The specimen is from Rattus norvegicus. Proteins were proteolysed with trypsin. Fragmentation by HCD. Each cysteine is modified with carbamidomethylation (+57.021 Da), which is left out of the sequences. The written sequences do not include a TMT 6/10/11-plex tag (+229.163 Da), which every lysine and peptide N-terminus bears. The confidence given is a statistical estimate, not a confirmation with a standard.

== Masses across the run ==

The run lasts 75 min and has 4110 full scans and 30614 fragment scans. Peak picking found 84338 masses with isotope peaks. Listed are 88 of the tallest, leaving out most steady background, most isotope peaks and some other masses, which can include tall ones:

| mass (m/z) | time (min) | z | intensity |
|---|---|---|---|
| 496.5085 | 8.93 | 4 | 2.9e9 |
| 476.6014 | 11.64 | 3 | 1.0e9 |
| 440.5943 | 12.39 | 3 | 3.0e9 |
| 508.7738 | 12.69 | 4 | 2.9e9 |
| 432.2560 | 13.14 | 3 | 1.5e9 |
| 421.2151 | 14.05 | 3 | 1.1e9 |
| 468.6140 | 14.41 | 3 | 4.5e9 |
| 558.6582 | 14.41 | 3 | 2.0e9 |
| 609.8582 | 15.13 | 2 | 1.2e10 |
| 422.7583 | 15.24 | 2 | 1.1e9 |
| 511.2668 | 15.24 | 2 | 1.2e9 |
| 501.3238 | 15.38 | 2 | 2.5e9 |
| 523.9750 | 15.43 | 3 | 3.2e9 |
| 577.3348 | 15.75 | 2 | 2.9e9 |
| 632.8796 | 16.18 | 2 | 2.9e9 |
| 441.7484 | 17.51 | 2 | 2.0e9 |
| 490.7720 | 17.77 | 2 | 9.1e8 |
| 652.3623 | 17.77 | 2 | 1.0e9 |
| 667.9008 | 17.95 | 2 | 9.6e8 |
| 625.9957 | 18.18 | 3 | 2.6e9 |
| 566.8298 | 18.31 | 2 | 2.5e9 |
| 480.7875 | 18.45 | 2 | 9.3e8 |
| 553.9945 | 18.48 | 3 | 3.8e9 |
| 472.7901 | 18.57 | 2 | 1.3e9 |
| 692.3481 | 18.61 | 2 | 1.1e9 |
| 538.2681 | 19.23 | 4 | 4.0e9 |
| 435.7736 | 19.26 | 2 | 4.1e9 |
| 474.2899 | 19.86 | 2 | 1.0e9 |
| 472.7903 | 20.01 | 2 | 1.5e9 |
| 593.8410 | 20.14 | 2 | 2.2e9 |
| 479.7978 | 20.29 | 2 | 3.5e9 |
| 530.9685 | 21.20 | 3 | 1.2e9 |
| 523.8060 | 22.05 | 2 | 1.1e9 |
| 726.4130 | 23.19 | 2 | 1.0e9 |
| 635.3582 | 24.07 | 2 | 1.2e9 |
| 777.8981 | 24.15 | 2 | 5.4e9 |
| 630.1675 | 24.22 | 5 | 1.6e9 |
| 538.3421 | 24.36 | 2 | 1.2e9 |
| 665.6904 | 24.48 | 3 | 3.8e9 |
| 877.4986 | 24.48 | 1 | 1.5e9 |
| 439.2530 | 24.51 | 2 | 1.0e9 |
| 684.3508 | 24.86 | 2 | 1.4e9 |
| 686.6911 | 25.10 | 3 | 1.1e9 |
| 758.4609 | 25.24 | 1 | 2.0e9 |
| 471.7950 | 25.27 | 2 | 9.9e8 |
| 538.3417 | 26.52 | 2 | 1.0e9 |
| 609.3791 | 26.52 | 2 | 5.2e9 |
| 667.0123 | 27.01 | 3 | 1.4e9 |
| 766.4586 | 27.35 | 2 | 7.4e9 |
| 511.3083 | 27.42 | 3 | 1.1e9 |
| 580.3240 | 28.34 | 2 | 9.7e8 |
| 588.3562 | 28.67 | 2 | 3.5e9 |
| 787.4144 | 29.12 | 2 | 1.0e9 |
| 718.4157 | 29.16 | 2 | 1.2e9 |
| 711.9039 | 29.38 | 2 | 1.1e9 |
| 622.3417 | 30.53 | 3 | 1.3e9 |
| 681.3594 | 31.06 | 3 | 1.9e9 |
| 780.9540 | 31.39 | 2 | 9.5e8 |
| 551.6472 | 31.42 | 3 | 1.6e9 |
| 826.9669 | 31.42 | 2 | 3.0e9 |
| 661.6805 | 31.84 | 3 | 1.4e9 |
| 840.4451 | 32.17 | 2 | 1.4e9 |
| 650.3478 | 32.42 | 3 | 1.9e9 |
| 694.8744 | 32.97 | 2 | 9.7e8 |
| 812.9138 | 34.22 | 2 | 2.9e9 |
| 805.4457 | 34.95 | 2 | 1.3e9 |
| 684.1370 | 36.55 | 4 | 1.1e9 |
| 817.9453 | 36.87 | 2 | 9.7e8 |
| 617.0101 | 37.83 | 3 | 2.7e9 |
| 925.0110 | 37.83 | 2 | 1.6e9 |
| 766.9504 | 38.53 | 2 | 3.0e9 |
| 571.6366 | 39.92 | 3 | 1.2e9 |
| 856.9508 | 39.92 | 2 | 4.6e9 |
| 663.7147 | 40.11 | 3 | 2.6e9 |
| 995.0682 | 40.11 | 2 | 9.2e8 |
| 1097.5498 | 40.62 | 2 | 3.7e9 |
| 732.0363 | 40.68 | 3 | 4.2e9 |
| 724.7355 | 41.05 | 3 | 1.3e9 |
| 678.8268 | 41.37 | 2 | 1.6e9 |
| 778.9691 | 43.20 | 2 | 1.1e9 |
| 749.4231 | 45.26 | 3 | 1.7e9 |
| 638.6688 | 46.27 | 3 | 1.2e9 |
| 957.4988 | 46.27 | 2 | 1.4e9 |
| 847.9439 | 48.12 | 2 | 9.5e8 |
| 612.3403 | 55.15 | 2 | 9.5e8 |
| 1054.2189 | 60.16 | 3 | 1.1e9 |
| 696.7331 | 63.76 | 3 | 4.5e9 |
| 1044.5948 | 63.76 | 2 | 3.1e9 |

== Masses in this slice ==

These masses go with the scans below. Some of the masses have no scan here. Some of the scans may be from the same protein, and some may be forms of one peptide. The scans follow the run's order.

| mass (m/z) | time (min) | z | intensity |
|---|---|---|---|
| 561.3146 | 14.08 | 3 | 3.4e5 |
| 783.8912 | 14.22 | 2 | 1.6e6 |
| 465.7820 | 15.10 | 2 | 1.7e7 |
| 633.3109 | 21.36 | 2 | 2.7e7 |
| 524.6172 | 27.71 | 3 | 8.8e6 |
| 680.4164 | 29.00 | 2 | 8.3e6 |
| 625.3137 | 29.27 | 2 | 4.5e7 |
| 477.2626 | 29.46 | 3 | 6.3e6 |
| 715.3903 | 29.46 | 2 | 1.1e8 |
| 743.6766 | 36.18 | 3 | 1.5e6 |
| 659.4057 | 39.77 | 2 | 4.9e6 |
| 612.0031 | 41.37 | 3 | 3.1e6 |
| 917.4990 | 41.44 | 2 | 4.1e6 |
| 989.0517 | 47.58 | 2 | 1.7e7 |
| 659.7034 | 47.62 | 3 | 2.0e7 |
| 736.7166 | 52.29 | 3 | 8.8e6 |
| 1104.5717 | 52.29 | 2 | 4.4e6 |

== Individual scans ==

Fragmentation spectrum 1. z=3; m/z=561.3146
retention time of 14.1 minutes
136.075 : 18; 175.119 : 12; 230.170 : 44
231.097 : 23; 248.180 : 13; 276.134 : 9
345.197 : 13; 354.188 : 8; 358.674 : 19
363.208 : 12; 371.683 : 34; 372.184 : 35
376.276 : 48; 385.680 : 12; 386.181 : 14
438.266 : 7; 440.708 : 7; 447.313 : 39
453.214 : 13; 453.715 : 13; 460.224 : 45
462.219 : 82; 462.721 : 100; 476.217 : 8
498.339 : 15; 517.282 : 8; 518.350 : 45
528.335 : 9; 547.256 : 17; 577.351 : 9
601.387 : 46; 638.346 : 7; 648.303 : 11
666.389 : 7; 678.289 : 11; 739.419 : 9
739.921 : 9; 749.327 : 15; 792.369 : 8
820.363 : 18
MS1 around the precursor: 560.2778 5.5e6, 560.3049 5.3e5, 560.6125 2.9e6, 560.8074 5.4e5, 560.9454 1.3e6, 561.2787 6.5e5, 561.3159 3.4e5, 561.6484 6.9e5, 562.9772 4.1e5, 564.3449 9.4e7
First choice: AHAESPPSVNSK
Certainty: highly likely, 90%
Source protein: Calcium uptake protein 1, mitochondrial (Micu1, Q6P6Q9)
Peak labels:
136.075 : 18 = unassigned; 175.119 : 12 = unassigned; 230.170 : 44 = whole tag
231.097 : 23 = unassigned; 248.180 : 13 = unassigned; 276.134 : 9 = unassigned
345.197 : 13 = unassigned; 354.188 : 8 = b5-H2O 2+; 358.674 : 19 = unassigned
363.208 : 12 = unassigned; 371.683 : 34 = unassigned; 372.184 : 35 = unassigned
376.276 : 48 = y1; 385.680 : 12 = unassigned; 386.181 : 14 = unassigned
438.266 : 7 = b2; 440.708 : 7 = unassigned; 447.313 : 39 = unassigned
453.214 : 13 = unassigned; 453.715 : 13 = unassigned; 460.224 : 45 = unassigned
462.219 : 82 = unassigned; 462.721 : 100 = unassigned; 476.217 : 8 = unassigned
498.339 : 15 = unassigned; 517.282 : 8 = unassigned; 518.350 : 45 = unassigned
528.335 : 9 = unassigned; 547.256 : 17 = unassigned; 577.351 : 9 = y3
601.387 : 46 = unassigned; 638.346 : 7 = b4; 648.303 : 11 = unassigned
666.389 : 7 = unassigned; 678.289 : 11 = unassigned; 739.419 : 9 = unassigned
739.921 : 9 = unassigned; 749.327 : 15 = unassigned; 792.369 : 8 = unassigned
820.363 : 18 = unassigned

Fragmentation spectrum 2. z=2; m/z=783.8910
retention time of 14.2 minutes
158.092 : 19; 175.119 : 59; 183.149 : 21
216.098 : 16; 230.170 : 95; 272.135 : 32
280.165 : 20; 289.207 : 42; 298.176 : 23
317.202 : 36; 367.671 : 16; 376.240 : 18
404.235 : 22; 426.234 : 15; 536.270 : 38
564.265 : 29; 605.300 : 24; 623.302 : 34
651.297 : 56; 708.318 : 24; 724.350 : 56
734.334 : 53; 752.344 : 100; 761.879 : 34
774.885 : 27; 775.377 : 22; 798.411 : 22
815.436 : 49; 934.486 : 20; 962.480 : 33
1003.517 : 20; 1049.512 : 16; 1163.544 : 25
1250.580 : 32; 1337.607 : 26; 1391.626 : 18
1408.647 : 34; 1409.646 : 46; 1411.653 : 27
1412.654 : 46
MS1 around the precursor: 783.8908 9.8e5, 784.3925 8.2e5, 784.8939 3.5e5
First choice: SSCSTPLSQTNR
Certainty: almost certain, 99%
Source protein: Eukaryotic translation initiation factor 4E nuclear import factor 1 (Eif4enif1, A0A8I6A9M0)
Peak labels:
158.092 : 19 = y1-NH3; 175.119 : 59 = y1; 183.149 : 21 = unassigned
216.098 : 16 = int SQ; 230.170 : 95 = whole tag; 272.135 : 32 = y2-NH3
280.165 : 20 = int PLS-H2O; 289.207 : 42 = a1; 298.176 : 23 = int PLS
317.202 : 36 = b1; 367.671 : 16 = unassigned; 376.240 : 18 = a2
404.235 : 22 = b2; 426.234 : 15 = int PLSQ; 536.270 : 38 = a3
564.265 : 29 = b3; 605.300 : 24 = y5; 623.302 : 34 = a4
651.297 : 56 = b4; 708.318 : 24 = unassigned; 724.350 : 56 = a5
734.334 : 53 = b5-H2O; 752.344 : 100 = b5; 761.879 : 34 = unassigned
774.885 : 27 = p-H2O 2+; 775.377 : 22 = p-NH3 2+; 798.411 : 22 = y7-NH3
815.436 : 49 = y7; 934.486 : 20 = a7; 962.480 : 33 = b7
1003.517 : 20 = y9; 1049.512 : 16 = b8; 1163.544 : 25 = y10
1250.580 : 32 = y11; 1337.607 : 26 = unassigned; 1391.626 : 18 = unassigned
1408.647 : 34 = unassigned; 1409.646 : 46 = unassigned; 1411.653 : 27 = unassigned
1412.654 : 46 = unassigned

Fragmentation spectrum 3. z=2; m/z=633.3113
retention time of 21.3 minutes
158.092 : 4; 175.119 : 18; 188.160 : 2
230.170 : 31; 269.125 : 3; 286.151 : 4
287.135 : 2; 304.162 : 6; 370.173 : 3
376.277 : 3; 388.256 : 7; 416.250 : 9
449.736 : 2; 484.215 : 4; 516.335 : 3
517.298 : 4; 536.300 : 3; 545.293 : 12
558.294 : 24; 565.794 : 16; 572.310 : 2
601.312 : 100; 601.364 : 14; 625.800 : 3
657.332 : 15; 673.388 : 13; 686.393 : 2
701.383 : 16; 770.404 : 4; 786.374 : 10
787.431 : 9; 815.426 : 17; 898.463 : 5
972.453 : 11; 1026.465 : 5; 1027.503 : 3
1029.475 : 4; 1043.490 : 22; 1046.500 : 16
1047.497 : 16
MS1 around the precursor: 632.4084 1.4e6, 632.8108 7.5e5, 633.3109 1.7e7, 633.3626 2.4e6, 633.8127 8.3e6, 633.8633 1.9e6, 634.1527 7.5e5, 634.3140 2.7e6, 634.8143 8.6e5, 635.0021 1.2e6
First choice: WEGVNM[+15.9949]ER
Certainty: almost certain, 99%
Source protein: Electron transfer flavoprotein-ubiquinone oxidoreductase, mitochondrial (Etfdh, Q6UPE1)
Peak labels:
158.092 : 4 = y1-NH3; 175.119 : 18 = y1; 188.160 : 2 = unassigned
230.170 : 31 = whole tag; 269.125 : 3 = unassigned; 286.151 : 4 = y2-H2O
287.135 : 2 = y2-NH3; 304.162 : 6 = y2; 370.173 : 3 = unassigned
376.277 : 3 = unassigned; 388.256 : 7 = a1; 416.250 : 9 = b1
449.736 : 2 = unassigned; 484.215 : 4 = unassigned; 516.335 : 3 = unassigned
517.298 : 4 = a2; 536.300 : 3 = unassigned; 545.293 : 12 = b2
558.294 : 24 = unassigned; 565.794 : 16 = unassigned; 572.310 : 2 = unassigned
601.312 : 100 = p-CH4SO 2+; 601.364 : 14 = unassigned; 625.800 : 3 = unassigned
657.332 : 15 = y6-CH4SO; 673.388 : 13 = a4; 686.393 : 2 = unassigned
701.383 : 16 = b4; 770.404 : 4 = unassigned; 786.374 : 10 = y7-CH4SO
787.431 : 9 = a5; 815.426 : 17 = b5; 898.463 : 5 = b6-CH4SO
972.453 : 11 = unassigned; 1026.465 : 5 = unassigned; 1027.503 : 3 = b7-CH4SO
1029.475 : 4 = unassigned; 1043.490 : 22 = unassigned; 1046.500 : 16 = unassigned
1047.497 : 16 = unassigned

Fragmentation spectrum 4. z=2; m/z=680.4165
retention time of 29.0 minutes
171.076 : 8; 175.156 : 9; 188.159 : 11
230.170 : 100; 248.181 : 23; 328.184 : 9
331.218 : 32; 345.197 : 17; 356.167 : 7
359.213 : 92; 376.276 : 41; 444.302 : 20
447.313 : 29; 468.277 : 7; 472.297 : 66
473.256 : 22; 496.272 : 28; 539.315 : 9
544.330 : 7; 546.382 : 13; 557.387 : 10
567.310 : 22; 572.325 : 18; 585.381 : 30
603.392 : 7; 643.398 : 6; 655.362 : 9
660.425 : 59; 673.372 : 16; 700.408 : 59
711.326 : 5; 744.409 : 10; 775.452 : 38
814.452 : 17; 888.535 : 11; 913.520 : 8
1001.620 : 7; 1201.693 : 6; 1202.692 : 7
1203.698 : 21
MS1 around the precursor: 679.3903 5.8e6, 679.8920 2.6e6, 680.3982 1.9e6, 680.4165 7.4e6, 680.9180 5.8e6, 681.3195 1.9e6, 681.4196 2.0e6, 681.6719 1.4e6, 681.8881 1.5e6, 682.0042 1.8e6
First choice: ELQDVVAK
Certainty: about even, 55%
Competing matches: EIQDVVAK (less likely, 10%); none of these (less likely, 35%)
Leucine and isoleucine cannot be told apart here.
Source protein: Titin (Ttn, A0A8I5ZUN3), if the peptide is right
Peak labels, assuming the first:
171.076 : 8 = unassigned; 175.156 : 9 = unassigned; 188.159 : 11 = unassigned
230.170 : 100 = whole tag; 248.181 : 23 = unassigned; 328.184 : 9 = unassigned
331.218 : 32 = a1; 345.197 : 17 = unassigned; 356.167 : 7 = unassigned
359.213 : 92 = b1; 376.276 : 41 = y1; 444.302 : 20 = a2
447.313 : 29 = y2; 468.277 : 7 = unassigned; 472.297 : 66 = b2
473.256 : 22 = unassigned; 496.272 : 28 = unassigned; 539.315 : 9 = unassigned
544.330 : 7 = unassigned; 546.382 : 13 = y3; 557.387 : 10 = unassigned
567.310 : 22 = unassigned; 572.325 : 18 = unassigned; 585.381 : 30 = unassigned
603.392 : 7 = unassigned; 643.398 : 6 = unassigned; 655.362 : 9 = unassigned
660.425 : 59 = unassigned; 673.372 : 16 = unassigned; 700.408 : 59 = unassigned
711.326 : 5 = unassigned; 744.409 : 10 = unassigned; 775.452 : 38 = unassigned
814.452 : 17 = b5; 888.535 : 11 = y6; 913.520 : 8 = b6
1001.620 : 7 = y7; 1201.693 : 6 = unassigned; 1202.692 : 7 = unassigned
1203.698 : 21 = unassigned

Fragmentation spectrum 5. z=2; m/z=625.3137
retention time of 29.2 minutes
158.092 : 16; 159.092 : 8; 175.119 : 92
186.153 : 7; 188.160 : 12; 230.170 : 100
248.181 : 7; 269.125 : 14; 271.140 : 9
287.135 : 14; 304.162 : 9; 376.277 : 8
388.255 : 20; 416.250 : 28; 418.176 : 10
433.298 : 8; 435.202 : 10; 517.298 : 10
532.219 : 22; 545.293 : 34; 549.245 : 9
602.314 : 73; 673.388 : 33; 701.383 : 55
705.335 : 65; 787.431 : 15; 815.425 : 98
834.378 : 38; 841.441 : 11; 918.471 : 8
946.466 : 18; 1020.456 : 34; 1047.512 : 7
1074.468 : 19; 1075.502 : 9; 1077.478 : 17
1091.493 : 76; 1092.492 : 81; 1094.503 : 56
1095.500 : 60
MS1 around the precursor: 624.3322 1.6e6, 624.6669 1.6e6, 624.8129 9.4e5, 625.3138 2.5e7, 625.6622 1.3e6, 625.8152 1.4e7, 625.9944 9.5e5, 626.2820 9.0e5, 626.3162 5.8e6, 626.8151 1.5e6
Relative to scan 3, this peptide measures about 16.00 Da lighter. Recurring here: that scan's b1, b2, b4, b5, y1 and y2.
First choice: WEGVNMER
Certainty: almost certain, 99%
Source protein: Electron transfer flavoprotein-ubiquinone oxidoreductase, mitochondrial (Etfdh, Q6UPE1)
Peak labels:
158.092 : 16 = y1-NH3; 159.092 : 8 = W immonium; 175.119 : 92 = y1
186.153 : 7 = unassigned; 188.160 : 12 = unassigned; 230.170 : 100 = whole tag
248.181 : 7 = unassigned; 269.125 : 14 = unassigned; 271.140 : 9 = int GVN
287.135 : 14 = y2-NH3; 304.162 : 9 = y2; 376.277 : 8 = unassigned
388.255 : 20 = a1; 416.250 : 28 = b1; 418.176 : 10 = y3-NH3
433.298 : 8 = unassigned; 435.202 : 10 = y3; 517.298 : 10 = a2
532.219 : 22 = y4-NH3; 545.293 : 34 = b2; 549.245 : 9 = y4
602.314 : 73 = b3; 673.388 : 33 = a4; 701.383 : 55 = b4
705.335 : 65 = y6; 787.431 : 15 = a5; 815.425 : 98 = b5
834.378 : 38 = y7; 841.441 : 11 = unassigned; 918.471 : 8 = a6
946.466 : 18 = b6; 1020.456 : 34 = unassigned; 1047.512 : 7 = a7
1074.468 : 19 = unassigned; 1075.502 : 9 = b7; 1077.478 : 17 = unassigned
1091.493 : 76 = unassigned; 1092.492 : 81 = unassigned; 1094.503 : 56 = unassigned
1095.500 : 60 = unassigned

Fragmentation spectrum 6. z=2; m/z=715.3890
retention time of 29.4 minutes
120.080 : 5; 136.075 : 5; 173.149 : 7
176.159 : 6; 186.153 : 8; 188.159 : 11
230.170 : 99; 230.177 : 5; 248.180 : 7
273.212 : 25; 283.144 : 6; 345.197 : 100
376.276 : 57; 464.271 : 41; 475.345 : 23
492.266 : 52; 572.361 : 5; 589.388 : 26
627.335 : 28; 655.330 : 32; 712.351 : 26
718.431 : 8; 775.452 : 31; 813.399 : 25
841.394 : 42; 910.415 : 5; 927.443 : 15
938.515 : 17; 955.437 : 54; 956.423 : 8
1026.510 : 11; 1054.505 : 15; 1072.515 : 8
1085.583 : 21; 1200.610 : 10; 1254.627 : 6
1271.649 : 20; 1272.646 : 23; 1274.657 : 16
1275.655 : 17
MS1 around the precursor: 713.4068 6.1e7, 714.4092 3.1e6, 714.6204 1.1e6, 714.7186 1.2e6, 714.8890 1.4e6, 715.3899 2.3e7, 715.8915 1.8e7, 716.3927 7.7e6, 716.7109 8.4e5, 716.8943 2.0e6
First choice: DFYGENVK
Certainty: almost certain, 99%
Source protein: Aldehyde dehydrogenase family 3 member A2 (Aldh3a2, P30839)
Peak labels:
120.080 : 5 = F immonium; 136.075 : 5 = Y immonium; 173.149 : 7 = unassigned
176.159 : 6 = unassigned; 186.153 : 8 = unassigned; 188.159 : 11 = unassigned
230.170 : 99 = whole tag; 230.177 : 5 = unassigned; 248.180 : 7 = unassigned
273.212 : 25 = unassigned; 283.144 : 6 = unassigned; 345.197 : 100 = b1
376.276 : 57 = y1; 464.271 : 41 = a2; 475.345 : 23 = y2
492.266 : 52 = b2; 572.361 : 5 = y3-NH3; 589.388 : 26 = y3
627.335 : 28 = a3; 655.330 : 32 = b3; 712.351 : 26 = b4
718.431 : 8 = y4; 775.452 : 31 = y5; 813.399 : 25 = a5
841.394 : 42 = b5; 910.415 : 5 = unassigned; 927.443 : 15 = a6
938.515 : 17 = y6; 955.437 : 54 = b6; 956.423 : 8 = unassigned
1026.510 : 11 = a7; 1054.505 : 15 = b7; 1072.515 : 8 = unassigned
1085.583 : 21 = y7; 1200.610 : 10 = unassigned; 1254.627 : 6 = unassigned
1271.649 : 20 = unassigned; 1272.646 : 23 = unassigned; 1274.657 : 16 = unassigned
1275.655 : 17 = unassigned

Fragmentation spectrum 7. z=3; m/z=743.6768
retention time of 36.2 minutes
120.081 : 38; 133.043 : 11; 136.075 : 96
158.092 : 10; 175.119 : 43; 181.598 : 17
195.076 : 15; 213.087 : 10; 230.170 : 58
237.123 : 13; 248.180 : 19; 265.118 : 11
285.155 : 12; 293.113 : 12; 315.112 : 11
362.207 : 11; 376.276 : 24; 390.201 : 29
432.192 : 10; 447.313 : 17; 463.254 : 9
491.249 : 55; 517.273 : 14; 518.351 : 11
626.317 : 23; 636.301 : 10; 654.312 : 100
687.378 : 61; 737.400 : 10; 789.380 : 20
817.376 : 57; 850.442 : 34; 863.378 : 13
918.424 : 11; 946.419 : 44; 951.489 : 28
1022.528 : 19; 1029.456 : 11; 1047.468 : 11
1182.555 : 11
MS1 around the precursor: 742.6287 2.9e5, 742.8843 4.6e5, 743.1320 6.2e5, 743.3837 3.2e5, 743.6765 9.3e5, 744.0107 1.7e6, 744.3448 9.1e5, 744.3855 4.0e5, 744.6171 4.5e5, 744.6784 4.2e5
First choice: CTYYETCATYGLNVER
Certainty: almost certain, 99%
Source protein: ArfGAP with GTPase domain, ankyrin repeat and PH domain 1 (Agap1, A0A8I6AWZ3)
Peak labels:
120.081 : 38 = unassigned; 133.043 : 11 = C(cam) immonium; 136.075 : 96 = Y immonium
158.092 : 10 = y1-NH3; 175.119 : 43 = y1; 181.598 : 17 = unassigned
195.076 : 15 = unassigned; 213.087 : 10 = unassigned; 230.170 : 58 = whole tag
237.123 : 13 = int TY-CO; 248.180 : 19 = unassigned; 265.118 : 11 = int TY
285.155 : 12 = int GLN; 293.113 : 12 = int YE; 315.112 : 11 = unassigned
362.207 : 11 = a1; 376.276 : 24 = unassigned; 390.201 : 29 = b1
432.192 : 10 = unassigned; 447.313 : 17 = unassigned; 463.254 : 9 = a2
491.249 : 55 = b2; 517.273 : 14 = y4; 518.351 : 11 = unassigned
626.317 : 23 = a3; 636.301 : 10 = b3-H2O; 654.312 : 100 = b3
687.378 : 61 = y6; 737.400 : 10 = unassigned; 789.380 : 20 = a4
817.376 : 57 = b4; 850.442 : 34 = y7; 863.378 : 13 = unassigned
918.424 : 11 = a5; 946.419 : 44 = b5; 951.489 : 28 = y8
1022.528 : 19 = y9; 1029.456 : 11 = b6-H2O; 1047.468 : 11 = b6
1182.555 : 11 = y10

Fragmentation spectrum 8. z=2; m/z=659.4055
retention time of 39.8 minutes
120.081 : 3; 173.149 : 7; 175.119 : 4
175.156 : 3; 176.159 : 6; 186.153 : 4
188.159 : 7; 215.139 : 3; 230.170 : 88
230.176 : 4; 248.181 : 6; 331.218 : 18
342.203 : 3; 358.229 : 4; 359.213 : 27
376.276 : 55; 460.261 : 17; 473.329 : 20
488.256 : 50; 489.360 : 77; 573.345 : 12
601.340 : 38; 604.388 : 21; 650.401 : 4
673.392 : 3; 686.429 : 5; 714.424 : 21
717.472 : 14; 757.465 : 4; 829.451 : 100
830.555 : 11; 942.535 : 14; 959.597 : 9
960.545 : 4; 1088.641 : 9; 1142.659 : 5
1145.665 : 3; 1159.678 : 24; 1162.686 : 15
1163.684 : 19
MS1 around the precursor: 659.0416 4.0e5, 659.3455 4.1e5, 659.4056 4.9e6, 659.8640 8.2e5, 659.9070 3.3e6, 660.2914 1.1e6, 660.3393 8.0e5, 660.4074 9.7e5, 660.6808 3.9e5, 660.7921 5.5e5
First choice: EELLDIK
Certainty: more likely than not, 75%
Competing matches: EELLDLK (less likely, 10%); EELIDLK (less likely, 10%)
Leucine and isoleucine cannot be told apart here.
Source protein: Eukaryotic translation initiation factor 4E nuclear import factor 1 (Eif4enif1, A0A8I6A9M0)
Peak labels, assuming the first:
120.081 : 3 = unassigned; 173.149 : 7 = unassigned; 175.119 : 4 = unassigned
175.156 : 3 = unassigned; 176.159 : 6 = unassigned; 186.153 : 4 = unassigned
188.159 : 7 = unassigned; 215.139 : 3 = unassigned; 230.170 : 88 = whole tag
230.176 : 4 = unassigned; 248.181 : 6 = unassigned; 331.218 : 18 = a1
342.203 : 3 = int LLD; 358.229 : 4 = unassigned; 359.213 : 27 = b1
376.276 : 55 = y1; 460.261 : 17 = a2; 473.329 : 20 = unassigned
488.256 : 50 = b2; 489.360 : 77 = y2; 573.345 : 12 = a3
601.340 : 38 = b3; 604.388 : 21 = y3; 650.401 : 4 = p-H2O 2+
673.392 : 3 = unassigned; 686.429 : 5 = a4; 714.424 : 21 = b4
717.472 : 14 = y4; 757.465 : 4 = unassigned; 829.451 : 100 = b5
830.555 : 11 = y5; 942.535 : 14 = b6; 959.597 : 9 = y6
960.545 : 4 = unassigned; 1088.641 : 9 = unassigned; 1142.659 : 5 = unassigned
1145.665 : 3 = unassigned; 1159.678 : 24 = unassigned; 1162.686 : 15 = unassigned
1163.684 : 19 = unassigned

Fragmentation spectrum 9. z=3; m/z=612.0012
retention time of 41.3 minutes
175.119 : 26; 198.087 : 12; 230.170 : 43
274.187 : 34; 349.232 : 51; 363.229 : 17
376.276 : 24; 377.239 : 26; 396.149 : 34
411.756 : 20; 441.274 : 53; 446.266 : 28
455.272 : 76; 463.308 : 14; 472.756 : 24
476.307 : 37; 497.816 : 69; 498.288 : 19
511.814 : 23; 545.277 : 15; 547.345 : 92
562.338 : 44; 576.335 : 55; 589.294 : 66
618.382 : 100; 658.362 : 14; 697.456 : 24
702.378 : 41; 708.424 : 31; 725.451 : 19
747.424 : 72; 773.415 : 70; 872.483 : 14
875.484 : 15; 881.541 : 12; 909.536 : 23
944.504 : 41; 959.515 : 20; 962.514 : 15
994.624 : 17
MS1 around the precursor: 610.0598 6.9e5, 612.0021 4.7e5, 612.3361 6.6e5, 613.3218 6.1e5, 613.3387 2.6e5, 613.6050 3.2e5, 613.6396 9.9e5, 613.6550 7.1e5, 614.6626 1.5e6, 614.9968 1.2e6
First choice: FVAAEQSVALGEEVR
Certainty: almost certain, 99%
Source protein: Heat shock protein family A (Hsp70) member 12B (Hspa12b, A0A8I5Y935)
Peak labels:
175.119 : 26 = y1; 198.087 : 12 = unassigned; 230.170 : 43 = whole tag
274.187 : 34 = y2; 349.232 : 51 = unassigned; 363.229 : 17 = unassigned
376.276 : 24 = unassigned; 377.239 : 26 = b1; 396.149 : 34 = unassigned
411.756 : 20 = unassigned; 441.274 : 53 = unassigned; 446.266 : 28 = unassigned
455.272 : 76 = unassigned; 463.308 : 14 = unassigned; 472.756 : 24 = unassigned
476.307 : 37 = b2; 497.816 : 69 = unassigned; 498.288 : 19 = unassigned
511.814 : 23 = unassigned; 545.277 : 15 = unassigned; 547.345 : 92 = b3
562.338 : 44 = unassigned; 576.335 : 55 = unassigned; 589.294 : 66 = y5
618.382 : 100 = b4; 658.362 : 14 = unassigned; 697.456 : 24 = unassigned
702.378 : 41 = y6; 708.424 : 31 = unassigned; 725.451 : 19 = unassigned
747.424 : 72 = b5; 773.415 : 70 = y7; 872.483 : 14 = y8
875.484 : 15 = b6; 881.541 : 12 = unassigned; 909.536 : 23 = unassigned
944.504 : 41 = b7-H2O; 959.515 : 20 = y9; 962.514 : 15 = b7
994.624 : 17 = unassigned

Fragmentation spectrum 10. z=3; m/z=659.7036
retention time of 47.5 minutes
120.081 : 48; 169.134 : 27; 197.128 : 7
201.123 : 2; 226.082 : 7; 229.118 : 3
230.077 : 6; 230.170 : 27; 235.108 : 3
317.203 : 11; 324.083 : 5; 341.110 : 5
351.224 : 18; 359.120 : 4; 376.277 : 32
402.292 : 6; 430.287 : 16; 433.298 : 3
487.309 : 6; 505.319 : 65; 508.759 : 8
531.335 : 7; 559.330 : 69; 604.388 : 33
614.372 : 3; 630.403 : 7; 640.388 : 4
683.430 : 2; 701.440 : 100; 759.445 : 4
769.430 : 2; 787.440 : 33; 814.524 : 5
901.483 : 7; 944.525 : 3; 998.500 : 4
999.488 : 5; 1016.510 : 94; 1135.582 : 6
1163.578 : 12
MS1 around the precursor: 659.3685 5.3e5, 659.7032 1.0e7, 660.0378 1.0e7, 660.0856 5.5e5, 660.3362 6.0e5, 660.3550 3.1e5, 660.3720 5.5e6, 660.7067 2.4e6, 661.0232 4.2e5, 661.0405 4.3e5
First choice: SIEVENDFLPVEK
Certainty: almost certain, 99%
Source protein: SH3 domain-containing kinase-binding protein 1 (Sh3kbp1, Q925Q9)
Peak labels:
120.081 : 48 = F immonium; 169.134 : 27 = int PV-CO; 197.128 : 7 = int PV
201.123 : 2 = int EV-CO; 226.082 : 7 = unassigned; 229.118 : 3 = int EV
230.077 : 6 = int ND; 230.170 : 27 = whole tag; 235.108 : 3 = unassigned
317.203 : 11 = b1; 324.083 : 5 = unassigned; 341.110 : 5 = int END-H2O
351.224 : 18 = y4 2+; 359.120 : 4 = int END; 376.277 : 32 = y1
402.292 : 6 = a2; 430.287 : 16 = b2; 433.298 : 3 = unassigned
487.309 : 6 = y2-H2O; 505.319 : 65 = y2; 508.759 : 8 = unassigned
531.335 : 7 = a3; 559.330 : 69 = b3; 604.388 : 33 = y3
614.372 : 3 = unassigned; 630.403 : 7 = unassigned; 640.388 : 4 = b4-H2O
683.430 : 2 = y4-H2O; 701.440 : 100 = y4; 759.445 : 4 = a5
769.430 : 2 = b5-H2O; 787.440 : 33 = b5; 814.524 : 5 = y5
901.483 : 7 = b6; 944.525 : 3 = unassigned; 998.500 : 4 = b7-H2O
999.488 : 5 = b7-NH3; 1016.510 : 94 = b7; 1135.582 : 6 = a8
1163.578 : 12 = b8

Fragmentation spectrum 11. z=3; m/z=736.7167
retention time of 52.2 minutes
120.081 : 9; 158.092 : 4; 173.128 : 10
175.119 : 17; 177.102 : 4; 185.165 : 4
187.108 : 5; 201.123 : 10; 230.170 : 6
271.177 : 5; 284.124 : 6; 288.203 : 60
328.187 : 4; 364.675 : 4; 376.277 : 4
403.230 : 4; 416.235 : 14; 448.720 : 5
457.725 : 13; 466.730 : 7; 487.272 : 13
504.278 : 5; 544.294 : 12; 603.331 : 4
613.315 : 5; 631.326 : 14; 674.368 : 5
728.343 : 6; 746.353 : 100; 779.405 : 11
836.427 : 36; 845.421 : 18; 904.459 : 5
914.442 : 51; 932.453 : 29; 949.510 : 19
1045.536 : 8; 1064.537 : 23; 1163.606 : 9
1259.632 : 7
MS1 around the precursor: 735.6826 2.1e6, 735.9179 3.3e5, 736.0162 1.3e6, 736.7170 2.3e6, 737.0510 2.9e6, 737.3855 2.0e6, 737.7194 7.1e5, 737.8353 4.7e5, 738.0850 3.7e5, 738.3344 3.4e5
First choice: GEAGSDVSLVDLGFQTDLR
Certainty: almost certain, 99%
Source protein: Choline transporter-like protein 2 (Slc44a2, B4F795)
Peak labels:
120.081 : 9 = F immonium; 158.092 : 4 = y1-NH3; 173.128 : 10 = int SL-CO
175.119 : 17 = y1; 177.102 : 4 = unassigned; 185.165 : 4 = unassigned
187.108 : 5 = int VS; 201.123 : 10 = int SL; 230.170 : 6 = whole tag
271.177 : 5 = y2-NH3; 284.124 : 6 = unassigned; 288.203 : 60 = y2
328.187 : 4 = int LVD; 364.675 : 4 = unassigned; 376.277 : 4 = unassigned
403.230 : 4 = y3; 416.235 : 14 = b2; 448.720 : 5 = unassigned
457.725 : 13 = unassigned; 466.730 : 7 = unassigned; 487.272 : 13 = b3
504.278 : 5 = y4; 544.294 : 12 = b4; 603.331 : 4 = a5
613.315 : 5 = b5-H2O; 631.326 : 14 = b5; 674.368 : 5 = unassigned
728.343 : 6 = b6-H2O; 746.353 : 100 = b6; 779.405 : 11 = y6
836.427 : 36 = y7; 845.421 : 18 = b7; 904.459 : 5 = a8
914.442 : 51 = b8-H2O; 932.453 : 29 = b8; 949.510 : 19 = y8
1045.536 : 8 = b9; 1064.537 : 23 = y9; 1163.606 : 9 = y10
1259.632 : 7 = b11

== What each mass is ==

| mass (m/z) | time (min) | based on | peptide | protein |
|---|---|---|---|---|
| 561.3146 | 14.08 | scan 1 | AHAESPPSVNSK | Micu1 |
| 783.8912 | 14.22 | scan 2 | SSCSTPLSQTNR | Eif4enif1 |
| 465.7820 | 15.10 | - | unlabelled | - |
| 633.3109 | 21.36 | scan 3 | WEGVNM[+15.9949]ER | Etfdh |
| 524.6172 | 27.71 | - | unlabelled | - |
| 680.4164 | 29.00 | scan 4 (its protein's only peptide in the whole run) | ELQDVVAK (uncertain) | Ttn, if the peptide is right (rests on one peptide) |
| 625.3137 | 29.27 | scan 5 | WEGVNMER | Etfdh |
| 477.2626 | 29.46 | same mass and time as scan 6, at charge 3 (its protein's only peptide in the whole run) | DFYGENVK | Aldh3a2 (rests on one peptide) |
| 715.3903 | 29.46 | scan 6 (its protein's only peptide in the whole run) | DFYGENVK | Aldh3a2 (rests on one peptide) |
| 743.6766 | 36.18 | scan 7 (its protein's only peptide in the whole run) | CTYYETCATYGLNVER | Agap1 (rests on one peptide) |
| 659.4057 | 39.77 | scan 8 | EELLDIK (I or L uncertain) | Eif4enif1 |
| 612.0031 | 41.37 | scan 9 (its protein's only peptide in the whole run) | FVAAEQSVALGEEVR | Hspa12b (rests on one peptide) |
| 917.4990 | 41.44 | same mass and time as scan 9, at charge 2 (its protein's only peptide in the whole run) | FVAAEQSVALGEEVR | Hspa12b (rests on one peptide) |
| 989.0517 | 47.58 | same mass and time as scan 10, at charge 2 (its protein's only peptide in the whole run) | SIEVENDFLPVEK | Sh3kbp1 (rests on one peptide) |
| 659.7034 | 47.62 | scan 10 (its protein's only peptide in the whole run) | SIEVENDFLPVEK | Sh3kbp1 (rests on one peptide) |
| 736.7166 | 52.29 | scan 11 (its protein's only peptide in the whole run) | GEAGSDVSLVDLGFQTDLR | Slc44a2 (rests on one peptide) |
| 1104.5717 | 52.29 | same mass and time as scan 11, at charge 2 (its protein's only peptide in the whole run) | GEAGSDVSLVDLGFQTDLR | Slc44a2 (rests on one peptide) |

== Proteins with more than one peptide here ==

- Scans 2 and 8: 2 peptides of Eukaryotic translation initiation factor 4E nuclear import factor 1 (Eif4enif1, A0A8I6A9M0). These scans cover residues 52-58 and 784-795 of its 1004 residues.